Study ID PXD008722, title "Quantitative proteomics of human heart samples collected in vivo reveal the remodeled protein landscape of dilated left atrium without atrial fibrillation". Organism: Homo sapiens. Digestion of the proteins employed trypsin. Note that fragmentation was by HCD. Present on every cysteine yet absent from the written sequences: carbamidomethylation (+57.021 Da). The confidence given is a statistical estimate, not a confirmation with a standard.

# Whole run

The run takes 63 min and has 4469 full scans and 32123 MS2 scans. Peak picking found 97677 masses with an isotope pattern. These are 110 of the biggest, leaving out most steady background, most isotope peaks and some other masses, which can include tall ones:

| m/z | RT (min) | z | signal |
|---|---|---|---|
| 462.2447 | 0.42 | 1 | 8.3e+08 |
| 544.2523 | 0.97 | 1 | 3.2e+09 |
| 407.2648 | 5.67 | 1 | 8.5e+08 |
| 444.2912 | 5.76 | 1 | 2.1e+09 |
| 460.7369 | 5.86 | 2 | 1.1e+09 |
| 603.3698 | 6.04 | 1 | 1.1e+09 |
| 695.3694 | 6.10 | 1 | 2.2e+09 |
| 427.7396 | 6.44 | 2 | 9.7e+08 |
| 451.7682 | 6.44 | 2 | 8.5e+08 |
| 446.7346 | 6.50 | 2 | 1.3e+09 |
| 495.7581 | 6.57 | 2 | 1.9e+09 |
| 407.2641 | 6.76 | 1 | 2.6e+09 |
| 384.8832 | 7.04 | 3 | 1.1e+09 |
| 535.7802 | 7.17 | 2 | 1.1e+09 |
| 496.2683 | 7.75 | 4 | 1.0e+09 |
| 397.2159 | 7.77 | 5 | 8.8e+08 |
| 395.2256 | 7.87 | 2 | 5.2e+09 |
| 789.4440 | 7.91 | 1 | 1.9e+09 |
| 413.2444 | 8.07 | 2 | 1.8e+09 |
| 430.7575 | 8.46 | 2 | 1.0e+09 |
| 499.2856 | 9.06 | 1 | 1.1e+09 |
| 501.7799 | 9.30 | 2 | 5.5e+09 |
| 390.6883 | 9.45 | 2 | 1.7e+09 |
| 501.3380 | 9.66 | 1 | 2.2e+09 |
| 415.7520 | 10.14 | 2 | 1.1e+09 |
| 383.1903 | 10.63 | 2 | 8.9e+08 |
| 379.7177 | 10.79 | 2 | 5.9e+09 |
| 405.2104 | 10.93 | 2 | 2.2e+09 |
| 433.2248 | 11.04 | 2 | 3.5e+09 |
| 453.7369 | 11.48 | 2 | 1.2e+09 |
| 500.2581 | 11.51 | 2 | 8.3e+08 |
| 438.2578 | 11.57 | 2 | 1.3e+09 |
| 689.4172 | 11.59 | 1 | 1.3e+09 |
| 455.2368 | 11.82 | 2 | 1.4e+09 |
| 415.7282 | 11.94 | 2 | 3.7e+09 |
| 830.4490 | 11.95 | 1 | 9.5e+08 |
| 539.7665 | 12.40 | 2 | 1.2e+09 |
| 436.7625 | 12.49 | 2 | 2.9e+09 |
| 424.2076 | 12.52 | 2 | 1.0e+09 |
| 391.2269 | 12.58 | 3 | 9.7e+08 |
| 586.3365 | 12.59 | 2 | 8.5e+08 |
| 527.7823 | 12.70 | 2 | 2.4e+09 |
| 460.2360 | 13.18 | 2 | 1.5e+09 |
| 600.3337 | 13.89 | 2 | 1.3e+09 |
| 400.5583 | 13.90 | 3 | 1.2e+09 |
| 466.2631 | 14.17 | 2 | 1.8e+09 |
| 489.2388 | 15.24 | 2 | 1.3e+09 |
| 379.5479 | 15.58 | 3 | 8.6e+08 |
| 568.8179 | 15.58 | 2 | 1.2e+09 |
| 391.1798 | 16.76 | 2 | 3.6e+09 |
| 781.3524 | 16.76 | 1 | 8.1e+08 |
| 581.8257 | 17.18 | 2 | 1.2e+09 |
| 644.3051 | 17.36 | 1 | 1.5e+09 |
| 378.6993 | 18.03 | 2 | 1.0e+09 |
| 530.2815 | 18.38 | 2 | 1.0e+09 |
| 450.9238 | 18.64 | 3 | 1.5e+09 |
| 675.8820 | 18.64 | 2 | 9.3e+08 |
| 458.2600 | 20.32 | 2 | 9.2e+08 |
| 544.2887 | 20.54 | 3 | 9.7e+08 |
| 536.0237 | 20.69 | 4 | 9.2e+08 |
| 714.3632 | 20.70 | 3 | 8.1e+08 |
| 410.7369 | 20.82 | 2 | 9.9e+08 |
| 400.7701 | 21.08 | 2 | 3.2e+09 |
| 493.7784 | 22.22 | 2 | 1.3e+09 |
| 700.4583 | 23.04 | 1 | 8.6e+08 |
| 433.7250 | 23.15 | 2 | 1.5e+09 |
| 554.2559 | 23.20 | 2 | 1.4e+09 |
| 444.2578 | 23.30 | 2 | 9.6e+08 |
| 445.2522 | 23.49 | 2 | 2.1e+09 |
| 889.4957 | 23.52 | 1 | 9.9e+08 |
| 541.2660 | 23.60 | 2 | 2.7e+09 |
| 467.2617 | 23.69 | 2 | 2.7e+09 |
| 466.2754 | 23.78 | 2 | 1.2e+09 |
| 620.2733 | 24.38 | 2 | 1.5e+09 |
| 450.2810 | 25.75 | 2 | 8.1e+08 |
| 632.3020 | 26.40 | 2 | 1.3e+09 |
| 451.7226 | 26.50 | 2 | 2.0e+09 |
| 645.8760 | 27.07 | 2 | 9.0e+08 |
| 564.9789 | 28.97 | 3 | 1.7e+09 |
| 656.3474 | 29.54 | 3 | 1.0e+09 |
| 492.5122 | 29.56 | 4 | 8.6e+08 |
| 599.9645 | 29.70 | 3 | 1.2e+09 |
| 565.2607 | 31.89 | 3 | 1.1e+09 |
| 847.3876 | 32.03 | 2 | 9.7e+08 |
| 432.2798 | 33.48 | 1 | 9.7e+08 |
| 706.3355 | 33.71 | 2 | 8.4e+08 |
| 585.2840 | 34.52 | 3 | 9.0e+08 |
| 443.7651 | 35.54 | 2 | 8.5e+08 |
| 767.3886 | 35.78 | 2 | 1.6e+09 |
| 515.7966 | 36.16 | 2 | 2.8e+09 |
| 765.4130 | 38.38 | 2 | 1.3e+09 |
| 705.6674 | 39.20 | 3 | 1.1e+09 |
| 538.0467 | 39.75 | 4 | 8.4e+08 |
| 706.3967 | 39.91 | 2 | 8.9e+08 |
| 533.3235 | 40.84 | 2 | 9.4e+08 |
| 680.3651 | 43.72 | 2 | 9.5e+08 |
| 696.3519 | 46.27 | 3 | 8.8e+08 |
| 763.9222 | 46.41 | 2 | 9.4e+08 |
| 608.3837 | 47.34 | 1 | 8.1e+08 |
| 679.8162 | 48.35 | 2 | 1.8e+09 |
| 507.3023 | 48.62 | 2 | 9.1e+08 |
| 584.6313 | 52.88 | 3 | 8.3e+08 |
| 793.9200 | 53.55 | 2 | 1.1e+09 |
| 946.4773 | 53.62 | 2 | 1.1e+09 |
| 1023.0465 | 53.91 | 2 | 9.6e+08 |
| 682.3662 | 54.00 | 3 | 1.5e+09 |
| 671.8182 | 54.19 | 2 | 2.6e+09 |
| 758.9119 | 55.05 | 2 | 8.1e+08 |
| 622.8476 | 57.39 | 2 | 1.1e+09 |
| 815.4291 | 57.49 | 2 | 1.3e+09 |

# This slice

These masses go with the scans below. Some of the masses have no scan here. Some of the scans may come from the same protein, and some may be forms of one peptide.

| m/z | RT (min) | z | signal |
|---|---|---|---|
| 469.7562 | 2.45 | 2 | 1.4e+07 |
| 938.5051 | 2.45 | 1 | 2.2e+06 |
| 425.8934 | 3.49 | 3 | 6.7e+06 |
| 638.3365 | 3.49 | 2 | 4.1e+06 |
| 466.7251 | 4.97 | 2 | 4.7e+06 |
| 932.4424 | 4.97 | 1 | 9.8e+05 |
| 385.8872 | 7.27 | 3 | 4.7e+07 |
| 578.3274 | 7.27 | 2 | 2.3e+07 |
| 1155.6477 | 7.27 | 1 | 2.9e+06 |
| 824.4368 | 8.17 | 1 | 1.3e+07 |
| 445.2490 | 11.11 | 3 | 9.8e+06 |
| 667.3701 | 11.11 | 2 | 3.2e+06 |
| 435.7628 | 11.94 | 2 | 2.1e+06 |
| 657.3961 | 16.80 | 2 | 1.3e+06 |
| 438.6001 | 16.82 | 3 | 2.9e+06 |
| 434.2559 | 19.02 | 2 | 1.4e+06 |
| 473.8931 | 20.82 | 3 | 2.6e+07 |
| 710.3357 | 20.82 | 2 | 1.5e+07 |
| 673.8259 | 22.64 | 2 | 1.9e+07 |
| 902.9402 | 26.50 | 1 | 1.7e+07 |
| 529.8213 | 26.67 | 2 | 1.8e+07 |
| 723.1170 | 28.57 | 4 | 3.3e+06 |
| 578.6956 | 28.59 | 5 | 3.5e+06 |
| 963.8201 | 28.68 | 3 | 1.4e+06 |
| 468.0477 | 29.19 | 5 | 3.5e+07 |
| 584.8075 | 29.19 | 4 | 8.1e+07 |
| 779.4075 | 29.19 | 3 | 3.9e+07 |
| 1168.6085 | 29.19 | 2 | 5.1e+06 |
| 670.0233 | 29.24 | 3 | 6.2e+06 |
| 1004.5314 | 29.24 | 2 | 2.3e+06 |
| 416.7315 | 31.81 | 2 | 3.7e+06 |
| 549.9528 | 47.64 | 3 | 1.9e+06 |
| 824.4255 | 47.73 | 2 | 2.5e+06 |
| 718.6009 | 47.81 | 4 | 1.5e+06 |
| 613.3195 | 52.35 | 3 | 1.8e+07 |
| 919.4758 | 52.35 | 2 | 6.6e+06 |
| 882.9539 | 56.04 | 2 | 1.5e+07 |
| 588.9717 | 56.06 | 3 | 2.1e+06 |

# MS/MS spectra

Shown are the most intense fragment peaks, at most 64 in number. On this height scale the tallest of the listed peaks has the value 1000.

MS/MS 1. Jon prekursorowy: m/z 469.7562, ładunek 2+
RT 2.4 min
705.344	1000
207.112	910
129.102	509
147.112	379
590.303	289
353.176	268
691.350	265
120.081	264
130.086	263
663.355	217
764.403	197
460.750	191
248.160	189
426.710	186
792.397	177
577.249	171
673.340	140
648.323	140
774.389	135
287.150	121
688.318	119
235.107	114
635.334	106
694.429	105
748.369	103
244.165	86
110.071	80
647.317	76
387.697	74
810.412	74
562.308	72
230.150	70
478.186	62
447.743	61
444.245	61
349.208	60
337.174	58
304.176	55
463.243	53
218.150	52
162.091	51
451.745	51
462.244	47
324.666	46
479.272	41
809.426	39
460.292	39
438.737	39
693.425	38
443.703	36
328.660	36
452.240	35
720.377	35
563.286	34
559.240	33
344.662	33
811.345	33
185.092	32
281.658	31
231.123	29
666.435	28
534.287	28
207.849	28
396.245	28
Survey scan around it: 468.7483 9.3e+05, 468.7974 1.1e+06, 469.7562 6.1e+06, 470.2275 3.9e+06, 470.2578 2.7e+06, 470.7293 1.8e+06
Peak identities: {"120.081": "imm(F)", "129.102": "y1-H2O+", "130.086": "y1-NH3+", "147.112": "y1+", "230.150": "y2-H2O+", "248.160": "y2+", "287.150": "b2-NH3+", "304.176": "b2+", "337.174": "b6-H2O++", "349.208": "y3+", "387.697": "b7-H2O++", "460.750": "precursor-H2O++", "462.244": "b4+", "534.287": "y5+", "562.308": "a5+", "590.303": "b5+", "635.334": "y6+", "663.355": "a6+", "673.340": "b6-H2O+", "691.350": "b6+", "764.403": "a7+", "774.389": "b7-H2O+", "792.397": "b7+"}
Peptide call: FRTGQTTK
Probability: 0.99
From: Target of Myb1 membrane trafficking protein (TOM1, O60784)

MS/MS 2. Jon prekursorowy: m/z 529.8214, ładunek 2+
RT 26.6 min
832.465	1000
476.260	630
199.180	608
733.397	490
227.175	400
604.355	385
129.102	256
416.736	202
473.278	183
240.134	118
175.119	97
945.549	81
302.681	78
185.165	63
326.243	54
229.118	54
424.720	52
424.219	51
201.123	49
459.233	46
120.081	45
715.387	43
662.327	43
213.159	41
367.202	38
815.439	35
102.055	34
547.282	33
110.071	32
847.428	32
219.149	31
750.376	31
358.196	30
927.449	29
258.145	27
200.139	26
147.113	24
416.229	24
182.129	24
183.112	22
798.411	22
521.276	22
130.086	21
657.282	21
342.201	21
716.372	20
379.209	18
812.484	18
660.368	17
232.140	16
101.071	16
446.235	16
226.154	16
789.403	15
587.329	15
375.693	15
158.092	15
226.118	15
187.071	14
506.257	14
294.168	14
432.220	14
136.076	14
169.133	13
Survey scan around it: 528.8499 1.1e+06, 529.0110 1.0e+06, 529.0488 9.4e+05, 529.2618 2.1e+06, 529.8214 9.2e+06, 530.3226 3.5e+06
Peak identities: {"102.055": "imm(E)", "120.081": "imm(F)", "158.092": "y1-NH3+", "175.119": "y1+", "185.165": "int. IV-CO", "199.180": "a2+", "201.123": "int. VE-CO", "213.159": "int. IV", "226.154": "int. KP", "227.175": "b2+", "229.118": "int. VE", "232.140": "y2+", "240.134": "int. EK-H2O", "258.145": "int. EK", "294.168": "y5-NH3++", "302.681": "y5++", "326.243": "b3+", "342.201": "int. IVE", "358.196": "y6-H2O++", "367.202": "y6++", "379.209": "y3+", "416.736": "y7++", "459.233": "y4-NH3+", "473.278": "y8++", "476.260": "y4+", "587.329": "y5-NH3+", "604.355": "y5+", "715.387": "y6-H2O+", "716.372": "y6-NH3+", "733.397": "y6+", "815.439": "y7-NH3+", "832.465": "y7+", "945.549": "y8+"}
Peptide call: IIVEKPFGR
Probability: 0.99
From: Glucose-6-phosphate 1-dehydrogenase (G6PD, P11413)

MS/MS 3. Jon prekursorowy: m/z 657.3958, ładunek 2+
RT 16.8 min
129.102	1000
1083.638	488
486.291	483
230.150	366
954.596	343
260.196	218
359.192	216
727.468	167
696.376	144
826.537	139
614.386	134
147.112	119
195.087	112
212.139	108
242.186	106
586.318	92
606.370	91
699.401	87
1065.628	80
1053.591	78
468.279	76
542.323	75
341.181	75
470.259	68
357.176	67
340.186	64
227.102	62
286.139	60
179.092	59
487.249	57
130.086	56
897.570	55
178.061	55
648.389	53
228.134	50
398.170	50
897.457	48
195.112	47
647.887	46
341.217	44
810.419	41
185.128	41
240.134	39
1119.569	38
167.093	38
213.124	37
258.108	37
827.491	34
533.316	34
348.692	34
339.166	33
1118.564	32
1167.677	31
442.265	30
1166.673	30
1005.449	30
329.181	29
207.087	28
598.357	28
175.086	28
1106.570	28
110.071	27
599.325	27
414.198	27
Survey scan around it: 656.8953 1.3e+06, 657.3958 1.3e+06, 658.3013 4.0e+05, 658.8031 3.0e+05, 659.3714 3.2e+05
Peak identities: {"129.102": "y1-H2O+", "130.086": "y1-NH3+", "147.112": "y1+", "212.139": "b2-H2O+", "213.124": "b2-NH3+", "227.102": "int. PE", "228.134": "int. GAV", "230.150": "b2+", "242.186": "y2-H2O+", "258.108": "int. EGA", "260.196": "y2+", "340.186": "int. PEL", "341.181": "b3-H2O+", "341.217": "int. GAVL", "357.176": "int. EGAV", "359.192": "b3+", "468.279": "y4-H2O+", "486.291": "y4+", "487.249": "b5+", "533.316": "y10-H2O++", "542.323": "y10++", "586.318": "b6+", "606.370": "y11++", "614.386": "y5+", "647.887": "precursor-H2O++", "648.389": "precursor-H2O++ 13C", "699.401": "b7+", "727.468": "y6+", "826.537": "y7+", "827.491": "b8+", "897.570": "y8+", "954.596": "y9+", "1053.591": "b10+", "1065.628": "y10-H2O+", "1083.638": "y10+", "1166.673": "b11+", "1167.677": "b11+ 13C"}
Peptide call: TKEGAVLKPELK isolated at M+1
Probability: 0.99
From: Proteasome adapter and scaffold protein ECM29 (ECPAS, Q5VYK3)

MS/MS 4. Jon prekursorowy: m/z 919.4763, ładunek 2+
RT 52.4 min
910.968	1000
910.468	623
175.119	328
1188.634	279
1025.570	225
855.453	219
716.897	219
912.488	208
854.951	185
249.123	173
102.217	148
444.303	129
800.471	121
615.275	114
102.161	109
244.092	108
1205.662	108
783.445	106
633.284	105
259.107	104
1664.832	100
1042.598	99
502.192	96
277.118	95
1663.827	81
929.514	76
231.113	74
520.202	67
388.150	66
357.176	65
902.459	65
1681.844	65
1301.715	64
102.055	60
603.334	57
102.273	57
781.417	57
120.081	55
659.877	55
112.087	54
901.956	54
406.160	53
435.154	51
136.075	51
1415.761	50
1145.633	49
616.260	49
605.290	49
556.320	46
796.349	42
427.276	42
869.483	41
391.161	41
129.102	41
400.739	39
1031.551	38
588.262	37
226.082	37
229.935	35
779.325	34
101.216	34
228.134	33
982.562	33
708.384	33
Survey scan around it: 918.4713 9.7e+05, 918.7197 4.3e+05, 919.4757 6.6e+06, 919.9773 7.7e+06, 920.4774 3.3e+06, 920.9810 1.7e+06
Peak identities: {"102.055": "a1+", "112.087": "imm(R-NH3)", "120.081": "imm(F)", "136.075": "imm(Y)", "175.119": "y1+", "226.082": "int. EN-H2O", "228.134": "int. NL", "244.092": "int. EN", "249.123": "a2+", "259.107": "b2-H2O+", "277.118": "b2+", "357.176": "int. ENL", "388.150": "b3-H2O+", "391.161": "int. FEN", "406.160": "b3+", "427.276": "y3-NH3+", "444.303": "y3+", "502.192": "b4-H2O+", "520.202": "b4+", "556.320": "y4-NH3+", "603.334": "y9++", "605.290": "a5+", "615.275": "b5-H2O+", "616.260": "b5-NH3+", "633.284": "b5+", "659.877": "y10++", "708.384": "y11-NH3++", "716.897": "y11++", "779.325": "b6-NH3+", "781.417": "y12++", "783.445": "y6-NH3+", "796.349": "b6+", "800.471": "y6+", "854.951": "y13++", "855.453": "y13++ 13C", "910.468": "precursor-H2O++", "910.968": "precursor-NH3++", "912.488": "y7-NH3+", "929.514": "y7+", "1025.570": "y8-NH3+", "1042.598": "y8+", "1188.634": "y9-NH3+", "1205.662": "y9+", "1301.715": "y10-NH3+", "1415.761": "y11-NH3+", "1663.827": "b13+", "1664.832": "b13+ 13C"}
Peptide call: EFENLYIENLELRR
Probability: 0.99
From: WD repeat-containing protein 37 (WDR37, Q9Y2I8)

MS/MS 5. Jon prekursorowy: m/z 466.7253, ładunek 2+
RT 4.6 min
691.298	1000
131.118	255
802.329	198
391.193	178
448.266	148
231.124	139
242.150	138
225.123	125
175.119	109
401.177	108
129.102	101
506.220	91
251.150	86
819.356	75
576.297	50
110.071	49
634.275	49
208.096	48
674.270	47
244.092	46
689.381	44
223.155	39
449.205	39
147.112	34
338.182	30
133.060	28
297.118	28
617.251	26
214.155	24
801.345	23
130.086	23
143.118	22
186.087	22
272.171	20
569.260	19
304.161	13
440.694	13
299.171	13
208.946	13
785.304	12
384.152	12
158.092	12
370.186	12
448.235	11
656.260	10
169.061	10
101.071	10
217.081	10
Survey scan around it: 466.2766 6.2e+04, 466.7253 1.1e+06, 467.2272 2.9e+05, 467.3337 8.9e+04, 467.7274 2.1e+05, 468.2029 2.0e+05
Peak identities: {"101.071": "imm(Q)", "158.092": "y1-NH3+", "175.119": "y1+", "186.087": "int. QG", "214.155": "a2+", "217.081": "int. SE", "225.123": "b2-NH3+", "242.150": "b2+", "244.092": "int. QD", "299.171": "b3+", "304.161": "y2+", "391.193": "y3+", "401.177": "y7-H2O++", "506.220": "y4+", "617.251": "y5-NH3+", "634.275": "y5+", "674.270": "y6-NH3+", "691.298": "y6+", "801.345": "y7-H2O+", "802.329": "y7-NH3+", "819.356": "y7+"}
Peptide call: LQGQDSER
Probability: 0.99
From: Protein kinase C and casein kinase substrate in neurons protein 3 (PACSIN3, Q9UKS6)

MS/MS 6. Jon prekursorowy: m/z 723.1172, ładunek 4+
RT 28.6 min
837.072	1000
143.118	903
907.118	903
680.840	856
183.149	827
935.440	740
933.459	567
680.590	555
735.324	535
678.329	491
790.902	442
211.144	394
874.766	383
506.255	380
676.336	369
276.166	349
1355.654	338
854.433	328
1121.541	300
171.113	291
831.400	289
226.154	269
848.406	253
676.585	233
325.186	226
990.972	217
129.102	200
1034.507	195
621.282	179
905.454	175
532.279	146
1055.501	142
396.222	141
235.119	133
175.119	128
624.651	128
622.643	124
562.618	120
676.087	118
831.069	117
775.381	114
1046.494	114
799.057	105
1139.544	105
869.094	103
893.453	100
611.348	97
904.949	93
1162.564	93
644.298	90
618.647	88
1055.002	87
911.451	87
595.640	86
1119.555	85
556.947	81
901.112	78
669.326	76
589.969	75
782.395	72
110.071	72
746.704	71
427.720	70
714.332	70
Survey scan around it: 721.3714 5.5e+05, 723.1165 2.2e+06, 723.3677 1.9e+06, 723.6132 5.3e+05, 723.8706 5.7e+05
Peak identities: {"110.071": "imm(H)", "143.118": "a2+", "171.113": "b2+", "175.119": "y1+", "183.149": "int. PL-CO", "211.144": "int. PL", "226.154": "int. PK", "235.119": "int. PH", "276.166": "y2+", "325.186": "int. PLN", "396.222": "int. PLNA", "506.255": "y4+", "532.279": "b11-H2O++", "611.348": "int. PLNASK", "621.282": "y5+", "622.643": "y17+++", "669.326": "y12-H2O++", "678.329": "y12++", "680.590": "y25++++", "680.840": "y25++++ 13C", "735.324": "y6+", "775.381": "y21+++", "782.395": "y14-NH3++", "790.902": "y14++", "799.057": "y22+++", "837.072": "y23+++", "848.406": "y7+", "874.766": "y24+++", "904.949": "y16++", "905.454": "y16++ 13C", "907.118": "y25+++", "933.459": "y17++", "935.440": "y8+", "990.972": "y18++", "1034.507": "y9+", "1046.494": "y19-NH3++", "1055.002": "y19++", "1055.501": "y19++ 13C", "1121.541": "y10+", "1162.564": "y21++", "1355.654": "y12+"}
Peptide call: AVPLNASKQDGPMPKPHSVSLNDTETR
Probability: 0.99
From: Vesicle-associated membrane protein-associated protein A (VAPA, Q9P0L0)

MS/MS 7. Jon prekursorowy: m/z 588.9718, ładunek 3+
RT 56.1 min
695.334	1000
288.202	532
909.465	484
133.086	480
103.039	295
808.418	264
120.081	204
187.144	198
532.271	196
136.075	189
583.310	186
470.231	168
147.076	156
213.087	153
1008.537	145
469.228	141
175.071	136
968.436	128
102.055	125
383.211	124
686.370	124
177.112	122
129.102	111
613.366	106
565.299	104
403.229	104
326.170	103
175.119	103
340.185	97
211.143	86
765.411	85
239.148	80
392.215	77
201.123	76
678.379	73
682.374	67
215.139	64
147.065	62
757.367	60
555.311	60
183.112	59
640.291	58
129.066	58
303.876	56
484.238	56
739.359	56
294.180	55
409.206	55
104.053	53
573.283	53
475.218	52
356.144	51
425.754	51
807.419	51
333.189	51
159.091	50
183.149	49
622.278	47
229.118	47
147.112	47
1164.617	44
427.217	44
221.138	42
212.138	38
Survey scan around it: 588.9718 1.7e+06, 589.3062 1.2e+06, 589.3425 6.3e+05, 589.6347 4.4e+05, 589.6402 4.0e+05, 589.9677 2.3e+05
Peak identities: {"102.055": "imm(E)", "136.075": "imm(Y)", "147.076": "a2+", "175.071": "b2+", "175.119": "y1+", "183.112": "int. VT-H2O", "187.144": "int. LT-CO", "201.123": "int. VT", "213.087": "int. PD", "215.139": "int. LT", "229.118": "int. DL", "288.202": "y2+", "326.170": "int. PDL", "403.229": "y3+", "427.217": "int. PDLT", "484.238": "int. PDLTG", "532.271": "y4+", "583.310": "int. PDLTGV", "640.291": "b7-H2O+", "695.334": "y5+", "739.359": "b8-H2O+", "757.367": "b8+", "808.418": "y6+", "909.465": "y7+", "1008.537": "y8+", "1164.617": "y10+"}
Peptide call: SSPDLTGVVTIYEDLR
Probability: 0.99
From: Target of Myb1 membrane trafficking protein (TOM1, O60784)

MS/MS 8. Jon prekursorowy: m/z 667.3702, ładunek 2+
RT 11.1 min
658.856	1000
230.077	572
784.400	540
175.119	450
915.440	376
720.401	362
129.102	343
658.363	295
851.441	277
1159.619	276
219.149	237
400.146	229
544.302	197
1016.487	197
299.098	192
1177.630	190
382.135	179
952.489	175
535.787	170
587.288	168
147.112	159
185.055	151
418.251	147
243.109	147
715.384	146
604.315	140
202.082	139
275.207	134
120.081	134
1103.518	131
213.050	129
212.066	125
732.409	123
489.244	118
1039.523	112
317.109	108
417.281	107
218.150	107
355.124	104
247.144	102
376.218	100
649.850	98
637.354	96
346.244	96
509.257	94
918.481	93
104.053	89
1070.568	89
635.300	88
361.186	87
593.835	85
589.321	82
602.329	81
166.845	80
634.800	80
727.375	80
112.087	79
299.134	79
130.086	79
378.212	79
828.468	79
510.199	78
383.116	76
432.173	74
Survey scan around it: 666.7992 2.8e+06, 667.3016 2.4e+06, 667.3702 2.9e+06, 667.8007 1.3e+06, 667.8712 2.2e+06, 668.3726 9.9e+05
Peak identities: {"112.087": "imm(R-NH3)", "120.081": "imm(F)", "175.119": "y1+", "219.149": "a2+", "247.144": "b2+", "361.186": "b3+", "418.251": "y3+", "489.244": "b4+", "535.787": "y9-NH3++", "544.302": "y9++", "587.288": "y5-NH3+", "593.835": "y10++", "602.329": "b5+", "604.315": "y5+", "658.363": "precursor-H2O++", "658.856": "precursor-NH3++", "715.384": "y6-NH3+", "732.409": "y6+", "828.468": "y7-NH3+", "1070.568": "y9-NH3+", "1159.619": "b10+"}
Peptide call: FVNQLKGESRR
Probability: 0.99
From: MICOS complex subunit MIC60 (IMMT, Q16891)
Probably mixed in: DNSTMGYM[Oxidation]AAKK (2+, m/z 666.80): y1+ 147.112, b2+ 230.077, y2+ 275.207, b3+ 317.109, y3+ 346.244, y4+ 417.281, y6+ 727.375, y7+ 784.400, y8+ 915.440, y9+ 1016.487, y10+ 1103.518

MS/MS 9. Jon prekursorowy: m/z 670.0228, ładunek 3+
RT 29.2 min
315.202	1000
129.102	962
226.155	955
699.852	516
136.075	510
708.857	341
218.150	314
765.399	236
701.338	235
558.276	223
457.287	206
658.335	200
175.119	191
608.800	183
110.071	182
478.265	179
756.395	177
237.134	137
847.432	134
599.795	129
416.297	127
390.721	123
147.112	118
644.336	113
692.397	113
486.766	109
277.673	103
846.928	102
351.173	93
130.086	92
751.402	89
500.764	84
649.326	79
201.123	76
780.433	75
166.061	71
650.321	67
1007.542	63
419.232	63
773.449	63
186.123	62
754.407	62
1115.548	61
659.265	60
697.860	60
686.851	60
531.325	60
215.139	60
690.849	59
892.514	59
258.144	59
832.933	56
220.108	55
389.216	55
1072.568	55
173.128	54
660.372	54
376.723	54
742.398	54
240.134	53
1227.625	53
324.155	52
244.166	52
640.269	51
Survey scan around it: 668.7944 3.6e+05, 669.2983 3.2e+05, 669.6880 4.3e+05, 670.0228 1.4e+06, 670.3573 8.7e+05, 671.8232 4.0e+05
Peak identities: {"136.075": "imm(Y)", "201.123": "y2-NH3+", "215.139": "int. TL", "218.150": "y2+", "226.155": "int. KP", "277.673": "b5++", "315.202": "y3+", "324.155": "int. PPE", "389.216": "int. YPK", "390.721": "b7++", "419.232": "b8++", "457.287": "b4+", "478.265": "y4+", "500.764": "b9++", "558.276": "b10++", "599.795": "b11-H2O++", "608.800": "b11++", "649.326": "b12-H2O++", "658.335": "b12++", "659.265": "int. PPEGYD", "692.397": "y6+", "699.852": "b13-H2O++", "708.857": "b13++", "756.395": "b14-H2O++", "765.399": "b14++", "773.449": "y7-H2O+", "780.433": "b7+", "846.928": "b15++", "847.432": "b15++ 13C", "892.514": "y8+", "1007.542": "y9+", "1115.548": "b10+", "1227.625": "y11+"}
Peptide call: ARTKPPEGYDTVTLYPKA isolated at M+1
Probability: 0.99
From: Isoform 2 of PDZ and LIM domain protein 3 (PDLIM3, Q53GG5-2) (or a close relative)

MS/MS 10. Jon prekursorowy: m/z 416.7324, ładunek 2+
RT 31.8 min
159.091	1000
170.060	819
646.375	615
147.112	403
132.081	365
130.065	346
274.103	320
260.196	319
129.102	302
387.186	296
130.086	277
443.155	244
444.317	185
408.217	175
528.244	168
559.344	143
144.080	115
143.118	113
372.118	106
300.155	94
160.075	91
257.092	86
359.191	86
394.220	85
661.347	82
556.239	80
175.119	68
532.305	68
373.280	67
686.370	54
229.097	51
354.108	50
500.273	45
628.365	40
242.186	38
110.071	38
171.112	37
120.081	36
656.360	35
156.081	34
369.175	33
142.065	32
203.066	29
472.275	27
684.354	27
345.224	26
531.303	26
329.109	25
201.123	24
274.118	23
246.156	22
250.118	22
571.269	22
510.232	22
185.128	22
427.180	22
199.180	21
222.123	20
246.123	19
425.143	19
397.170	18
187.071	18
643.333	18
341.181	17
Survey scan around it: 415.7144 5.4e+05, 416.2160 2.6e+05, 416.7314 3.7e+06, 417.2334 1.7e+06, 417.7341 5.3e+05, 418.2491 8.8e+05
Peak identities: {"129.102": "y1-H2O+", "130.086": "y1-NH3+", "147.112": "y1+", "159.091": "imm(W)", "185.128": "int. AL", "187.071": "int. DA", "203.066": "int. SD", "242.186": "y2-H2O+", "246.123": "a2+", "260.196": "y2+", "274.103": "int. SDA", "274.118": "b2+", "300.155": "int. DAL", "373.280": "y3+", "387.186": "int. SDAL", "408.217": "precursor-NH3++", "444.317": "y4+", "559.344": "y5+", "628.365": "y6-H2O+", "646.375": "y6+"}
Peptide call: WSDALIK
Probability: 0.99
From: Kinesin-like protein KIF13A (KIF13A, Q9H1H9)

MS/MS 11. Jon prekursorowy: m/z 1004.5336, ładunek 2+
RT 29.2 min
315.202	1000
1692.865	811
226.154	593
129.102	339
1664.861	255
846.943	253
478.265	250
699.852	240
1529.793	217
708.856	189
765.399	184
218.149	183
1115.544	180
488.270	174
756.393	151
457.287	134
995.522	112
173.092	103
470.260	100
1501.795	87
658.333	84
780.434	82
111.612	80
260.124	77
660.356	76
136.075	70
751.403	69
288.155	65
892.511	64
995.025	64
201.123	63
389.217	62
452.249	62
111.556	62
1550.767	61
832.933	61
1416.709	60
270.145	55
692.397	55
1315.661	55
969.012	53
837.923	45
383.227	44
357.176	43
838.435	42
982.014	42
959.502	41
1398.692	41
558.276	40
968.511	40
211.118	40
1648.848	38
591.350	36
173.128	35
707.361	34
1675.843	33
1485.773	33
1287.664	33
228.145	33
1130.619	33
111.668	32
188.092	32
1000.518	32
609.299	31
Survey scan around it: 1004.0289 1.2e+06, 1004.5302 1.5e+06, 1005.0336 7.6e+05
Peak identities: {"136.075": "imm(Y)", "201.123": "y2-NH3+", "211.118": "b2-NH3+", "218.149": "y2+", "226.154": "int. KP", "228.145": "b2+", "315.202": "y3+", "389.217": "int. YPK", "452.249": "int. KPPE", "457.287": "b4+", "478.265": "y4+", "558.276": "b10++", "591.350": "y5+", "658.333": "b12++", "692.397": "y6+", "699.852": "b13-H2O++", "708.856": "b13++", "756.393": "b14-H2O++", "765.399": "b14++", "780.434": "b7+", "837.923": "b15-H2O++", "892.511": "y8+", "959.502": "b17++", "968.511": "y17++", "969.012": "y17++ 13C", "995.025": "precursor-H2O++", "995.522": "precursor-NH3++", "1000.518": "b9+", "1115.544": "b10+", "1287.664": "a12+", "1315.661": "b12+", "1398.692": "b13-H2O+", "1416.709": "b13+", "1501.795": "a14+", "1529.793": "b14+", "1550.767": "y14+", "1664.861": "a15+", "1675.843": "b15-NH3+", "1692.865": "b15+"}
Peptide call: ARTKPPEGYDTVTLYPKA isolated at M+1
Probability: 0.99
From: Isoform 2 of PDZ and LIM domain protein 3 (PDLIM3, Q53GG5-2) (or a close relative)

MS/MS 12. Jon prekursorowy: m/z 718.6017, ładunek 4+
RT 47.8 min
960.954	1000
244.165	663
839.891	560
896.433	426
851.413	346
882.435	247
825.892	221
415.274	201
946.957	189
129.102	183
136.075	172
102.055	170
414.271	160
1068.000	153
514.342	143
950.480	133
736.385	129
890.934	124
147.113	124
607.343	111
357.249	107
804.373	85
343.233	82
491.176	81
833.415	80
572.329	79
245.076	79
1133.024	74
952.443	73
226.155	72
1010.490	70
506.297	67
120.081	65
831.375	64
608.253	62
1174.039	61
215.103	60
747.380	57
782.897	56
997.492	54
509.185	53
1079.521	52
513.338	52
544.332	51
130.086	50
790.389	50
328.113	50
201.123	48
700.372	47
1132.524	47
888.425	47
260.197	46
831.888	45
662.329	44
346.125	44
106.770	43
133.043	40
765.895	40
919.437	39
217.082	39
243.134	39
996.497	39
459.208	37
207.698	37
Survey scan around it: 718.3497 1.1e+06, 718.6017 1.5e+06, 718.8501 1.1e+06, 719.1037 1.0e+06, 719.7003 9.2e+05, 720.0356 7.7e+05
Peak identities: none
Peptide call: none found

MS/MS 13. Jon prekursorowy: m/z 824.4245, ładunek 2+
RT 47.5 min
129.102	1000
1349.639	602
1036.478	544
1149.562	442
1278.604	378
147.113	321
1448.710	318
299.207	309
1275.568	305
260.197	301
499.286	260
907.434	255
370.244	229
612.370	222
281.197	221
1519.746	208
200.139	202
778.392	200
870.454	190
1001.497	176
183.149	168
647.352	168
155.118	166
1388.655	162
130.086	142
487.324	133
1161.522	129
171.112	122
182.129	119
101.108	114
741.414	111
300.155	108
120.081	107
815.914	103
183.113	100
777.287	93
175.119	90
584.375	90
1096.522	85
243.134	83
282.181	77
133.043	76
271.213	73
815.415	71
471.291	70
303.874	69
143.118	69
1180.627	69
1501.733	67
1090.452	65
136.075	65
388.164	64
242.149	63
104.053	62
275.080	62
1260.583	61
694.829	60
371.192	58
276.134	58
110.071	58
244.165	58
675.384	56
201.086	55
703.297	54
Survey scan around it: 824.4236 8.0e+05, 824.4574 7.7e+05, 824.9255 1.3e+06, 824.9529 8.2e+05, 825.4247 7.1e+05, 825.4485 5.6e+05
Peak identities: {"101.108": "a1+", "104.053": "imm(M)", "129.102": "y1-H2O+", "130.086": "y1-NH3+", "133.043": "imm(C(cam))", "143.118": "int. AV-CO", "147.113": "y1+", "171.112": "int. AV", "182.129": "b2-H2O+", "183.113": "b2-NH3+", "200.139": "b2+", "201.086": "int. AE", "242.149": "int. AVA", "243.134": "int. EI", "260.197": "y2+", "271.213": "a3+", "275.080": "int. CN", "281.197": "b3-H2O+", "282.181": "b3-NH3+", "299.207": "b3+", "300.155": "int. VAE", "370.244": "b4+", "371.192": "int. AVAE", "388.164": "int. CNI", "471.291": "a5+", "487.324": "y4+", "499.286": "b5+", "584.375": "a6+", "612.370": "b6+", "647.352": "y5+", "694.829": "b12++", "741.414": "b7+", "778.392": "y6+", "815.415": "precursor-H2O++", "815.914": "precursor-NH3++", "870.454": "b8+", "907.434": "y7+", "1001.497": "b9+", "1036.478": "y8+", "1149.562": "y9+", "1161.522": "b10+", "1260.583": "y10-H2O+", "1275.568": "b11+", "1278.604": "y10+", "1349.639": "y11+", "1388.655": "b12+", "1448.710": "y12+", "1501.733": "b13+", "1519.746": "y13+"}
Peptide call: KAVAEIEEMCNILK
Probability: 0.99
From: Glycine amidinotransferase, mitochondrial (GATM, P50440)

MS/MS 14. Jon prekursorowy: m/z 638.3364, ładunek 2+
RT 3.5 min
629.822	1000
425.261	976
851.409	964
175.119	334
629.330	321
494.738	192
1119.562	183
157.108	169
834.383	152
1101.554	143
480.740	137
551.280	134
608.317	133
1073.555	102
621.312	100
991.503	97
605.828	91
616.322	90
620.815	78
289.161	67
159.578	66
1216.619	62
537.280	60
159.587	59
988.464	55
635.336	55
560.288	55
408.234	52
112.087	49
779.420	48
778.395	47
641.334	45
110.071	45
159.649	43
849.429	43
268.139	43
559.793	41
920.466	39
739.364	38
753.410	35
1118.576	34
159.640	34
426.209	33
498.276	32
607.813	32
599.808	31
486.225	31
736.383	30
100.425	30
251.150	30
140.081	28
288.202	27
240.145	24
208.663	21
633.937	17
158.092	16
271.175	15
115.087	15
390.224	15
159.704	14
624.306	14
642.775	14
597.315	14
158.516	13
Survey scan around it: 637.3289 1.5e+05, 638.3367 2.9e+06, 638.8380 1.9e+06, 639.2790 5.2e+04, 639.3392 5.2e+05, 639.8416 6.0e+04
Peak identities: {"110.071": "imm(H)", "112.087": "imm(R-NH3)", "157.108": "y1-H2O+", "158.092": "y1-NH3+", "175.119": "y1+", "251.150": "int. HL", "268.139": "b2-NH3+", "271.175": "y2-NH3+", "288.202": "y2+", "408.234": "y3-NH3+", "425.261": "y3+", "426.209": "b8++", "486.225": "b9-NH3++", "494.738": "b9++", "498.276": "b5+", "551.280": "b10++", "560.288": "y10++", "624.306": "y5-NH3+", "629.330": "precursor-H2O++", "629.822": "precursor-NH3++", "635.336": "b6+", "641.334": "y5+", "736.383": "b7+", "778.395": "y6+", "834.383": "b8-NH3+", "849.429": "y7+", "851.409": "b8+", "920.466": "y8+", "988.464": "b9+", "991.503": "y9+", "1073.555": "a10+", "1101.554": "b10+", "1119.562": "y10+"}
Peptide call: RQAAAHTDHLR
Probability: 0.99
From: MICOS complex subunit MIC60 (IMMT, Q16891)

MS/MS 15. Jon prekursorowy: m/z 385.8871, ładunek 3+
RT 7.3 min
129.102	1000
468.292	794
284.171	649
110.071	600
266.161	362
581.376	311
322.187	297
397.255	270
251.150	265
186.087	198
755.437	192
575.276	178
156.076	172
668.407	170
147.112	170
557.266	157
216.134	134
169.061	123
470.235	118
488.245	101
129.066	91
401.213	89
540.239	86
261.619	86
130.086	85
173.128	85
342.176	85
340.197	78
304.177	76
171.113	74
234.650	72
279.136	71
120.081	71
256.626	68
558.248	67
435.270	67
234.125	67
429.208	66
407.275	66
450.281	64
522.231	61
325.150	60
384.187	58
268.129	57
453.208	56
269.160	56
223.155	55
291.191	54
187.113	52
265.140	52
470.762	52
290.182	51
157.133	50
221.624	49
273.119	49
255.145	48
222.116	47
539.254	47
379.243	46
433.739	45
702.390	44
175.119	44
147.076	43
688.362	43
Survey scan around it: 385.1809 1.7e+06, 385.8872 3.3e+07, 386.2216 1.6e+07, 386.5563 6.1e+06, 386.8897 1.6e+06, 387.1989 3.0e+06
Peak identities: {"110.071": "imm(H)", "129.102": "y1-H2O+", "130.086": "y1-NH3+", "147.112": "y1+", "186.087": "int. GQ", "216.134": "b2+", "223.155": "int. LH-CO", "234.650": "y4++", "251.150": "int. LH", "255.145": "b3-H2O+", "266.161": "y2-H2O+", "273.119": "int. GQS", "279.136": "b6-H2O++", "284.171": "y2+", "291.191": "y5++", "322.187": "int. ALH", "379.243": "y3-H2O+", "384.187": "b4-NH3+", "397.255": "y3+", "401.213": "b4+", "433.739": "y8-NH3++", "435.270": "int. LALH", "450.281": "y4-H2O+", "468.292": "y4+", "470.235": "b5-H2O+", "470.762": "y9++", "488.245": "b5+", "557.266": "b6-H2O+", "558.248": "b6-NH3+", "575.276": "b6+", "581.376": "y5+", "668.407": "y6+", "688.362": "b7+", "755.437": "y7+"}
Peptide call: SKGQSSLALHK
Probability: 0.99
From: Ras-related protein Ral-B (RALB, P11234)

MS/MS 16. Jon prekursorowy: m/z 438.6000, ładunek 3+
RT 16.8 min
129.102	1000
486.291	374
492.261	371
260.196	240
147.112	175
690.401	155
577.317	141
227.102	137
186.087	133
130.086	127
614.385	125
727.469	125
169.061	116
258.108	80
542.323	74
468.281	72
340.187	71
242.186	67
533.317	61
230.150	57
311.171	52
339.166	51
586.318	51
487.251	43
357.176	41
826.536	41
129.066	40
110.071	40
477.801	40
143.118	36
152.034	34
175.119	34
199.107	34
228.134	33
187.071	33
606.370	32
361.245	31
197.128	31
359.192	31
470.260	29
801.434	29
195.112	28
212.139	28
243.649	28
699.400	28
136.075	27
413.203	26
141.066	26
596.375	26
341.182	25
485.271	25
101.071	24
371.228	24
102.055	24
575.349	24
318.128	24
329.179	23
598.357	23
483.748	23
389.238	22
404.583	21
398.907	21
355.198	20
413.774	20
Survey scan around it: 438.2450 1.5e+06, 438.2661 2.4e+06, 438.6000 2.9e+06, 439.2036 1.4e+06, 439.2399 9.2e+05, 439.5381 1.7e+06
Peak identities: {"102.055": "imm(E)", "129.102": "y1-H2O+", "130.086": "y1-NH3+", "147.112": "y1+", "212.139": "b2-H2O+", "228.134": "int. GAV", "230.150": "b2+", "242.186": "y2-H2O+", "243.649": "y4++", "258.108": "int. EGA", "260.196": "y2+", "340.187": "int. PEL", "341.182": "b3-H2O+", "355.198": "int. KPE", "357.176": "int. EGAV", "359.192": "b3+", "371.228": "y3-H2O+", "389.238": "y3+", "404.583": "y11+++", "413.774": "y7++", "468.281": "y4-H2O+", "477.801": "y9++", "486.291": "y4+", "487.251": "b5+", "533.317": "y10-H2O++", "542.323": "y10++", "586.318": "b6+", "596.375": "y5-H2O+", "606.370": "y11++", "614.385": "y5+", "699.400": "b7+", "727.469": "y6+", "826.536": "y7+"}
Peptide call: TKEGAVLKPELK isolated at M+1
Probability: 0.99
From: Proteasome adapter and scaffold protein ECM29 (ECPAS, Q5VYK3)

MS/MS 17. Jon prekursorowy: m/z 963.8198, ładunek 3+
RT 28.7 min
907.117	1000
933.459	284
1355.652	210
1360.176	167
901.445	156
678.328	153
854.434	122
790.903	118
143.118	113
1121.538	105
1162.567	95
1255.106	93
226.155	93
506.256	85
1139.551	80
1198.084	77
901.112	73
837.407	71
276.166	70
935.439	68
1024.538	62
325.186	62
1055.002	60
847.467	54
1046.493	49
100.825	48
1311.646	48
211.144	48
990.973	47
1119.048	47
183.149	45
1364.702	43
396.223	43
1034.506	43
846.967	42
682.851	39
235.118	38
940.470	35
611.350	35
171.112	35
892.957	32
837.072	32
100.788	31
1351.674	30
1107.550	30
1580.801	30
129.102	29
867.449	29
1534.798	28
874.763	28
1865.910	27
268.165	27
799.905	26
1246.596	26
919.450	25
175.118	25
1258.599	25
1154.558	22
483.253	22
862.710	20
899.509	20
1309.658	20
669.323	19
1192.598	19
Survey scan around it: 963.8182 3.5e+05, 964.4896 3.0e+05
The same neutral mass as scan 6, at another charge and at about the same time. Recurring here: scan 6's y12++, y14++, y17++, y18++, y19++, y21++, y24+++ and y25+++.
Peak identities: {"143.118": "a2+", "171.112": "b2+", "175.118": "y1+", "183.149": "int. PL-CO", "211.144": "int. PL", "226.155": "int. PK", "235.118": "int. PH", "268.165": "b3+", "276.166": "y2+", "325.186": "int. PLN", "396.223": "int. PLNA", "483.253": "int. PLNAS", "506.256": "y4+", "611.350": "int. PLNASK", "669.323": "y12-H2O++", "678.328": "y12++", "790.903": "y14++", "874.763": "y24+++", "907.117": "y25+++", "933.459": "y17++", "935.439": "y8+", "990.973": "y18++", "1024.538": "b10+", "1034.506": "y9+", "1046.493": "y19-NH3++", "1055.002": "y19++", "1119.048": "y20++", "1121.538": "y10+", "1162.567": "y21++", "1192.598": "b23++", "1198.084": "y22++", "1246.596": "y23-NH3++", "1255.106": "y23++", "1258.599": "y11+", "1309.658": "b13+", "1311.646": "y24++", "1355.652": "y12+", "1360.176": "y25++", "1534.798": "b15+", "1580.801": "y14+", "1865.910": "y17+"}
Peptide call: AVPLNASKQDGPMPKPHSVSLNDTETR
Probability: 0.99
From: Vesicle-associated membrane protein-associated protein A (VAPA, Q9P0L0)

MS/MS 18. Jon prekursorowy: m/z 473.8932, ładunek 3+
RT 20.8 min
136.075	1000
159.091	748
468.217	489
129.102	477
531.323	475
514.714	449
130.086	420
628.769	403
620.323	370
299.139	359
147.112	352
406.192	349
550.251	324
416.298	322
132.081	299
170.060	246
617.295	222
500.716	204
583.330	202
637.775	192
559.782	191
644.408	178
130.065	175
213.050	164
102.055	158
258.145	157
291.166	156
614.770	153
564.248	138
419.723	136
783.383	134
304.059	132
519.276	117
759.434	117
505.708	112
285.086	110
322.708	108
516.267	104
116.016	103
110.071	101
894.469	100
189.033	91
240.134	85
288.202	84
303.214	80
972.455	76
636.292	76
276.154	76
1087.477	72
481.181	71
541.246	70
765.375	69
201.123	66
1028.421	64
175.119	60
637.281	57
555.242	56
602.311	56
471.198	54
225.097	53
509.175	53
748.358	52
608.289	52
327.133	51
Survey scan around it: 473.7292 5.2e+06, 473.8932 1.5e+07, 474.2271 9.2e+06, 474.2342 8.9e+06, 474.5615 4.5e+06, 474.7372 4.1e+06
Peak identities: {"102.055": "imm(E)", "110.071": "imm(H)", "129.102": "y1-H2O+", "130.086": "y1-NH3+", "147.112": "y1+", "159.091": "imm(W)", "258.145": "y2-H2O+", "276.154": "y2+", "468.217": "precursor-NH3+++", "471.198": "b7-NH3++", "514.714": "b8-NH3++", "516.267": "y8++", "559.782": "y9++", "564.248": "b9-NH3++", "608.289": "y10-H2O++", "617.295": "y10++", "628.769": "b10-NH3++", "637.281": "b10++", "894.469": "y7+", "1028.421": "b8-NH3+"}
Peptide call: WDSHFRESVEK
Probability: 0.99
From: MICOS complex subunit MIC60 (IMMT, Q16891)

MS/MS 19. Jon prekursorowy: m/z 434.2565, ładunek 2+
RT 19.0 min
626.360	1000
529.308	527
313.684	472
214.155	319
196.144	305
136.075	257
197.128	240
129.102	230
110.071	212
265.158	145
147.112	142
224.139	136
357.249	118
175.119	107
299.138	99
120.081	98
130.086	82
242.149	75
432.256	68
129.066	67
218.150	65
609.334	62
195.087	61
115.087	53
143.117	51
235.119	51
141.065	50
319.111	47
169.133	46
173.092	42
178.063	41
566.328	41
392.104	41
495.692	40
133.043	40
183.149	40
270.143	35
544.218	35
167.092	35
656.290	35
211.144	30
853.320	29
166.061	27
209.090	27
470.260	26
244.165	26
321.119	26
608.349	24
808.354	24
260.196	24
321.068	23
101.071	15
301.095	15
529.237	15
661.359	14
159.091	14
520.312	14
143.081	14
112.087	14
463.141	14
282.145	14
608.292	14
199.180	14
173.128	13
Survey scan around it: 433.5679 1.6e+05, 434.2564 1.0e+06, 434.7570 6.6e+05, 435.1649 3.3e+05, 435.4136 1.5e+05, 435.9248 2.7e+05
Peak identities: {"101.071": "a1+", "112.087": "imm(R-NH3)", "175.119": "y1+", "183.149": "int. LP-CO", "211.144": "int. LP", "214.155": "a2+", "224.139": "b2-H2O+", "242.149": "b2+", "265.158": "y5++", "282.145": "int. PPS", "313.684": "y6++", "432.256": "y4+", "529.308": "y5+", "608.349": "y6-H2O+", "609.334": "y6-NH3+", "626.360": "y6+"}
Peptide call: QLPPSVAR
Probability: 0.98
From: Ubiquinone biosynthesis monooxygenase COQ6, mitochondrial (COQ6, Q9Y2Z9)

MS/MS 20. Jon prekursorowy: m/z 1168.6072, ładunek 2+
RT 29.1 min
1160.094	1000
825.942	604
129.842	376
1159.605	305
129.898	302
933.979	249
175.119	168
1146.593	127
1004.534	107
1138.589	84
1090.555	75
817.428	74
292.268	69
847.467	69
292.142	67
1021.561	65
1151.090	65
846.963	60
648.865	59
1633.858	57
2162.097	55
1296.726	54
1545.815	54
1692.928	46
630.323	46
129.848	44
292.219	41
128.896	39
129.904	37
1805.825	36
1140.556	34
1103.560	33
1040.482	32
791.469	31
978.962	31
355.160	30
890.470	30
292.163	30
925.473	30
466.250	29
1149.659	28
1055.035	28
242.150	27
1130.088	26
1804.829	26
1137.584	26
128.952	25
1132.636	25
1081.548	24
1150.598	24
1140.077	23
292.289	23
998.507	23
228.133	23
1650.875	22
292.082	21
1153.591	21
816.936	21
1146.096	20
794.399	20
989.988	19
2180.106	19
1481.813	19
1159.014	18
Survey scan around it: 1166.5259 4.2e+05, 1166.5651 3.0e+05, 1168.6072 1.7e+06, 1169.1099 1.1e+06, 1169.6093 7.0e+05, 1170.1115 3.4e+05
Peak identities: {"175.119": "y1+", "228.133": "b2+", "355.160": "int. EPQ", "630.323": "int. PQEFK", "648.865": "y11++", "794.399": "y7-NH3+", "816.936": "y14-H2O++", "817.428": "y14-NH3++", "825.942": "y14++", "890.470": "y15++", "925.473": "y16-NH3++", "933.979": "y16++", "989.988": "y17-NH3++", "998.507": "y17++", "1004.534": "y9-NH3+", "1021.561": "y9+", "1040.482": "b9+", "1055.035": "y18++", "1081.548": "b19++", "1103.560": "y19-NH3++", "1132.636": "y10-NH3+", "1149.659": "y10+", "1159.605": "precursor-H2O++", "1160.094": "precursor-NH3++", "1296.726": "y11+", "1633.858": "y14-NH3+", "1650.875": "y14+", "2162.097": "b19+"}
Peptide call: INLESEPQEFKPIGTAHNRR
Probability: 0.90
From: Isoform 2 of PDZ and LIM domain protein 3 (PDLIM3, Q53GG5-2) (or a close relative)

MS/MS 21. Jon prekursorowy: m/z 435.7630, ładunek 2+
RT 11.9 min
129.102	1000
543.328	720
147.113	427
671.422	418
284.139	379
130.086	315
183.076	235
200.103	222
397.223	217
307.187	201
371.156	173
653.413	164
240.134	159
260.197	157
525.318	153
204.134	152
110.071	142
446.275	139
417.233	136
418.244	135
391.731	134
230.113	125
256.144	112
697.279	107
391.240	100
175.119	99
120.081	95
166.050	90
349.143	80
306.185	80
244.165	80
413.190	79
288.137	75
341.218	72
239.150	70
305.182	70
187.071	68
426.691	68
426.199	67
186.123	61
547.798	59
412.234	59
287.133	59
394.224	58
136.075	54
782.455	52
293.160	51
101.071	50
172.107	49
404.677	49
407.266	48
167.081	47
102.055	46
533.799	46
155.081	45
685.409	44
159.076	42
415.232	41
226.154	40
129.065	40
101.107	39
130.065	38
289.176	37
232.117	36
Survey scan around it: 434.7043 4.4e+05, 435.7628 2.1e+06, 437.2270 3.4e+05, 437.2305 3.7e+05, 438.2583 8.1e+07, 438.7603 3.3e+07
Peak identities: {"101.071": "imm(Q)", "101.107": "imm(K)", "129.102": "y1-H2O+", "130.086": "y1-NH3+", "147.113": "y1+", "172.107": "a2+", "183.076": "b2-NH3+", "200.103": "b2+", "260.197": "y2+", "391.731": "y6-NH3++", "397.223": "int. PWL", "412.234": "int. KPW", "446.275": "y3+", "525.318": "y4-H2O+", "543.328": "y4+", "671.422": "y5+", "782.455": "y6-NH3+"}
Peptide call: AQKPWLK
Probability: 0.99
From: Protein kinase C and casein kinase substrate in neurons protein 3 (PACSIN3, Q9UKS6)

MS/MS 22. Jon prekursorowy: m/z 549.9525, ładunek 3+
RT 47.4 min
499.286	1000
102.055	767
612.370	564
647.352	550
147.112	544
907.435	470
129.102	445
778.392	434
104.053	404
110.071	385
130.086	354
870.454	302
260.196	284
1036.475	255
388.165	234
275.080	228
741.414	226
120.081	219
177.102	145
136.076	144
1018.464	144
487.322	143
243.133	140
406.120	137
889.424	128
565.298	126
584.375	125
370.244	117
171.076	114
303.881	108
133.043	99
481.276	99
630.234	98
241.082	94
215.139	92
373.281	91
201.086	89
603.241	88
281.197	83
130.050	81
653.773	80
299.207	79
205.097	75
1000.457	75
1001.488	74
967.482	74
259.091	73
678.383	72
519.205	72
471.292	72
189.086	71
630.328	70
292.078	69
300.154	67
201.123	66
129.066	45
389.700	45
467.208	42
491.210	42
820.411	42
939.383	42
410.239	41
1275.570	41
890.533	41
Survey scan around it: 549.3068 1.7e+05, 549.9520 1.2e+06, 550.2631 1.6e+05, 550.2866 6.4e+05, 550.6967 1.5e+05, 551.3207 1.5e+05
The same neutral mass as scan 13, in a different charge state and at about the same time. The peaks in common include that scan's b11+, y1+, y2+, y4+, y5+, y6+, y7+ and y8+.
Peak identities: {"102.055": "imm(E)", "104.053": "imm(M)", "129.102": "y1-H2O+", "130.086": "y1-NH3+", "133.043": "imm(C(cam))", "147.112": "y1+", "201.086": "int. AE", "215.139": "int. EI-CO", "241.082": "int. EE-H2O", "243.133": "int. EI", "259.091": "int. EE", "260.196": "y2+", "275.080": "int. CN", "281.197": "b3-H2O+", "292.078": "int. MC", "299.207": "b3+", "300.154": "int. VAE", "370.244": "b4+", "373.281": "y3+", "388.165": "int. CNI", "389.700": "y6++", "406.120": "int. MCN", "471.292": "a5+", "481.276": "b5-H2O+", "487.322": "y4+", "499.286": "b5+", "519.205": "int. MCNI", "584.375": "a6+", "612.370": "b6+", "630.328": "y5-NH3+", "647.352": "y5+", "741.414": "b7+", "778.392": "y6+", "870.454": "b8+", "889.424": "y7-H2O+", "907.435": "y7+", "1001.488": "b9+", "1018.464": "y8-H2O+", "1036.475": "y8+", "1275.570": "b11+"}
Peptide call: KAVAEIEEMCNILK
Probability: 0.99
From: Glycine amidinotransferase, mitochondrial (GATM, P50440)

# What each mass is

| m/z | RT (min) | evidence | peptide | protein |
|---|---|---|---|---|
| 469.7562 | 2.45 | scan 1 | FRTGQTTK | TOM1 |
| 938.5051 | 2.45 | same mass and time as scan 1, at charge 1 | FRTGQTTK | TOM1 |
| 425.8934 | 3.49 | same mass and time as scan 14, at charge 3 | RQAAAHTDHLR | IMMT |
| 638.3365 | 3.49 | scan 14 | RQAAAHTDHLR | IMMT |
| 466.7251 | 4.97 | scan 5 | LQGQDSER | PACSIN3 |
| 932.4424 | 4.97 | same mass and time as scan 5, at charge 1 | LQGQDSER | PACSIN3 |
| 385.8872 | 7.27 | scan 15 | SKGQSSLALHK | RALB |
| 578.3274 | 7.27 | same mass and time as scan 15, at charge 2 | SKGQSSLALHK | RALB |
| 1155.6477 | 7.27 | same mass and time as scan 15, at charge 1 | SKGQSSLALHK | RALB |
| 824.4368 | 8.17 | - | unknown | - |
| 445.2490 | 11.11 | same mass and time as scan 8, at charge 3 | FVNQLKGESRR | IMMT |
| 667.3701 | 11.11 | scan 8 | FVNQLKGESRR | IMMT |
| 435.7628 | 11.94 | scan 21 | AQKPWLK | PACSIN3 |
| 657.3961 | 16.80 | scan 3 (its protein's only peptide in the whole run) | TKEGAVLKPELK isolated at M+1 | ECPAS (rests on one peptide) |
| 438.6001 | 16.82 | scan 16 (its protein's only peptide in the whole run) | TKEGAVLKPELK isolated at M+1 | ECPAS (rests on one peptide) |
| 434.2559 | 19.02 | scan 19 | QLPPSVAR | COQ6 |
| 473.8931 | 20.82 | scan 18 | WDSHFRESVEK | IMMT |
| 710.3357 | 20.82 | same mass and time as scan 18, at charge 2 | WDSHFRESVEK | IMMT |
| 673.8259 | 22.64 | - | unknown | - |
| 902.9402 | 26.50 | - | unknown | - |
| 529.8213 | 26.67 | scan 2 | IIVEKPFGR | G6PD |
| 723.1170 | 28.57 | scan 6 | AVPLNASKQDGPMPKPHSVSLNDTETR | VAPA |
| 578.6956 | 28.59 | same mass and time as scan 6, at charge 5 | AVPLNASKQDGPMPKPHSVSLNDTETR | VAPA |
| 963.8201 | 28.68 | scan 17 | AVPLNASKQDGPMPKPHSVSLNDTETR | VAPA |
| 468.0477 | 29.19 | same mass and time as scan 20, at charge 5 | INLESEPQEFKPIGTAHNRR | PDLIM3 (or a close relative) |
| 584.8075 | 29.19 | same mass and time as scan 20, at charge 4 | INLESEPQEFKPIGTAHNRR | PDLIM3 (or a close relative) |
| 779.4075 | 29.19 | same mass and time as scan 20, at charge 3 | INLESEPQEFKPIGTAHNRR | PDLIM3 (or a close relative) |
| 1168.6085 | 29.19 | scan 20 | INLESEPQEFKPIGTAHNRR | PDLIM3 (or a close relative) |
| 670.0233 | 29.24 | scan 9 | ARTKPPEGYDTVTLYPKA isolated at M+1 | PDLIM3 (or a close relative) |
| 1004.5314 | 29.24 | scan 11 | ARTKPPEGYDTVTLYPKA isolated at M+1 | PDLIM3 (or a close relative) |
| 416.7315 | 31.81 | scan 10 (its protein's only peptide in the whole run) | WSDALIK | KIF13A (rests on one peptide) |
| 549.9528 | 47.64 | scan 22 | KAVAEIEEMCNILK | GATM |
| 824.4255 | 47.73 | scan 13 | KAVAEIEEMCNILK | GATM |
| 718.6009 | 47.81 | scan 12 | unknown | - |
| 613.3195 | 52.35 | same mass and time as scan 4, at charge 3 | EFENLYIENLELRR | WDR37 |
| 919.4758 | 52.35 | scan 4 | EFENLYIENLELRR | WDR37 |
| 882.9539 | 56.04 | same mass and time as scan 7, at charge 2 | SSPDLTGVVTIYEDLR | TOM1 |
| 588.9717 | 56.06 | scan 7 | SSPDLTGVVTIYEDLR | TOM1 |

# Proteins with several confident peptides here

- Scans 1 and 7: 2 peptides of Target of Myb1 membrane trafficking protein (TOM1, O60784). These scans cover residues 130-145 and 304-311 of its 492 residues.
- Scans 5 and 21: 2 peptides of Protein kinase C and casein kinase substrate in neurons protein 3 (PACSIN3, Q9UKS6). These scans cover residues 102-109 and 139-145 of its 424 residues.
- Scans 8, 14 and 18: 3 peptides of MICOS complex subunit MIC60 (IMMT, Q16891). These scans cover residues 67-77, 485-495 and 709-719 of its 758 residues.
- Scans 9, 11 and 20: 2 peptides of Isoform 2 of PDZ and LIM domain protein 3 (PDLIM3, Q53GG5-2). These scans cover residues 103-122 and 299-316 of its 316 residues. Each could also come from a close relative.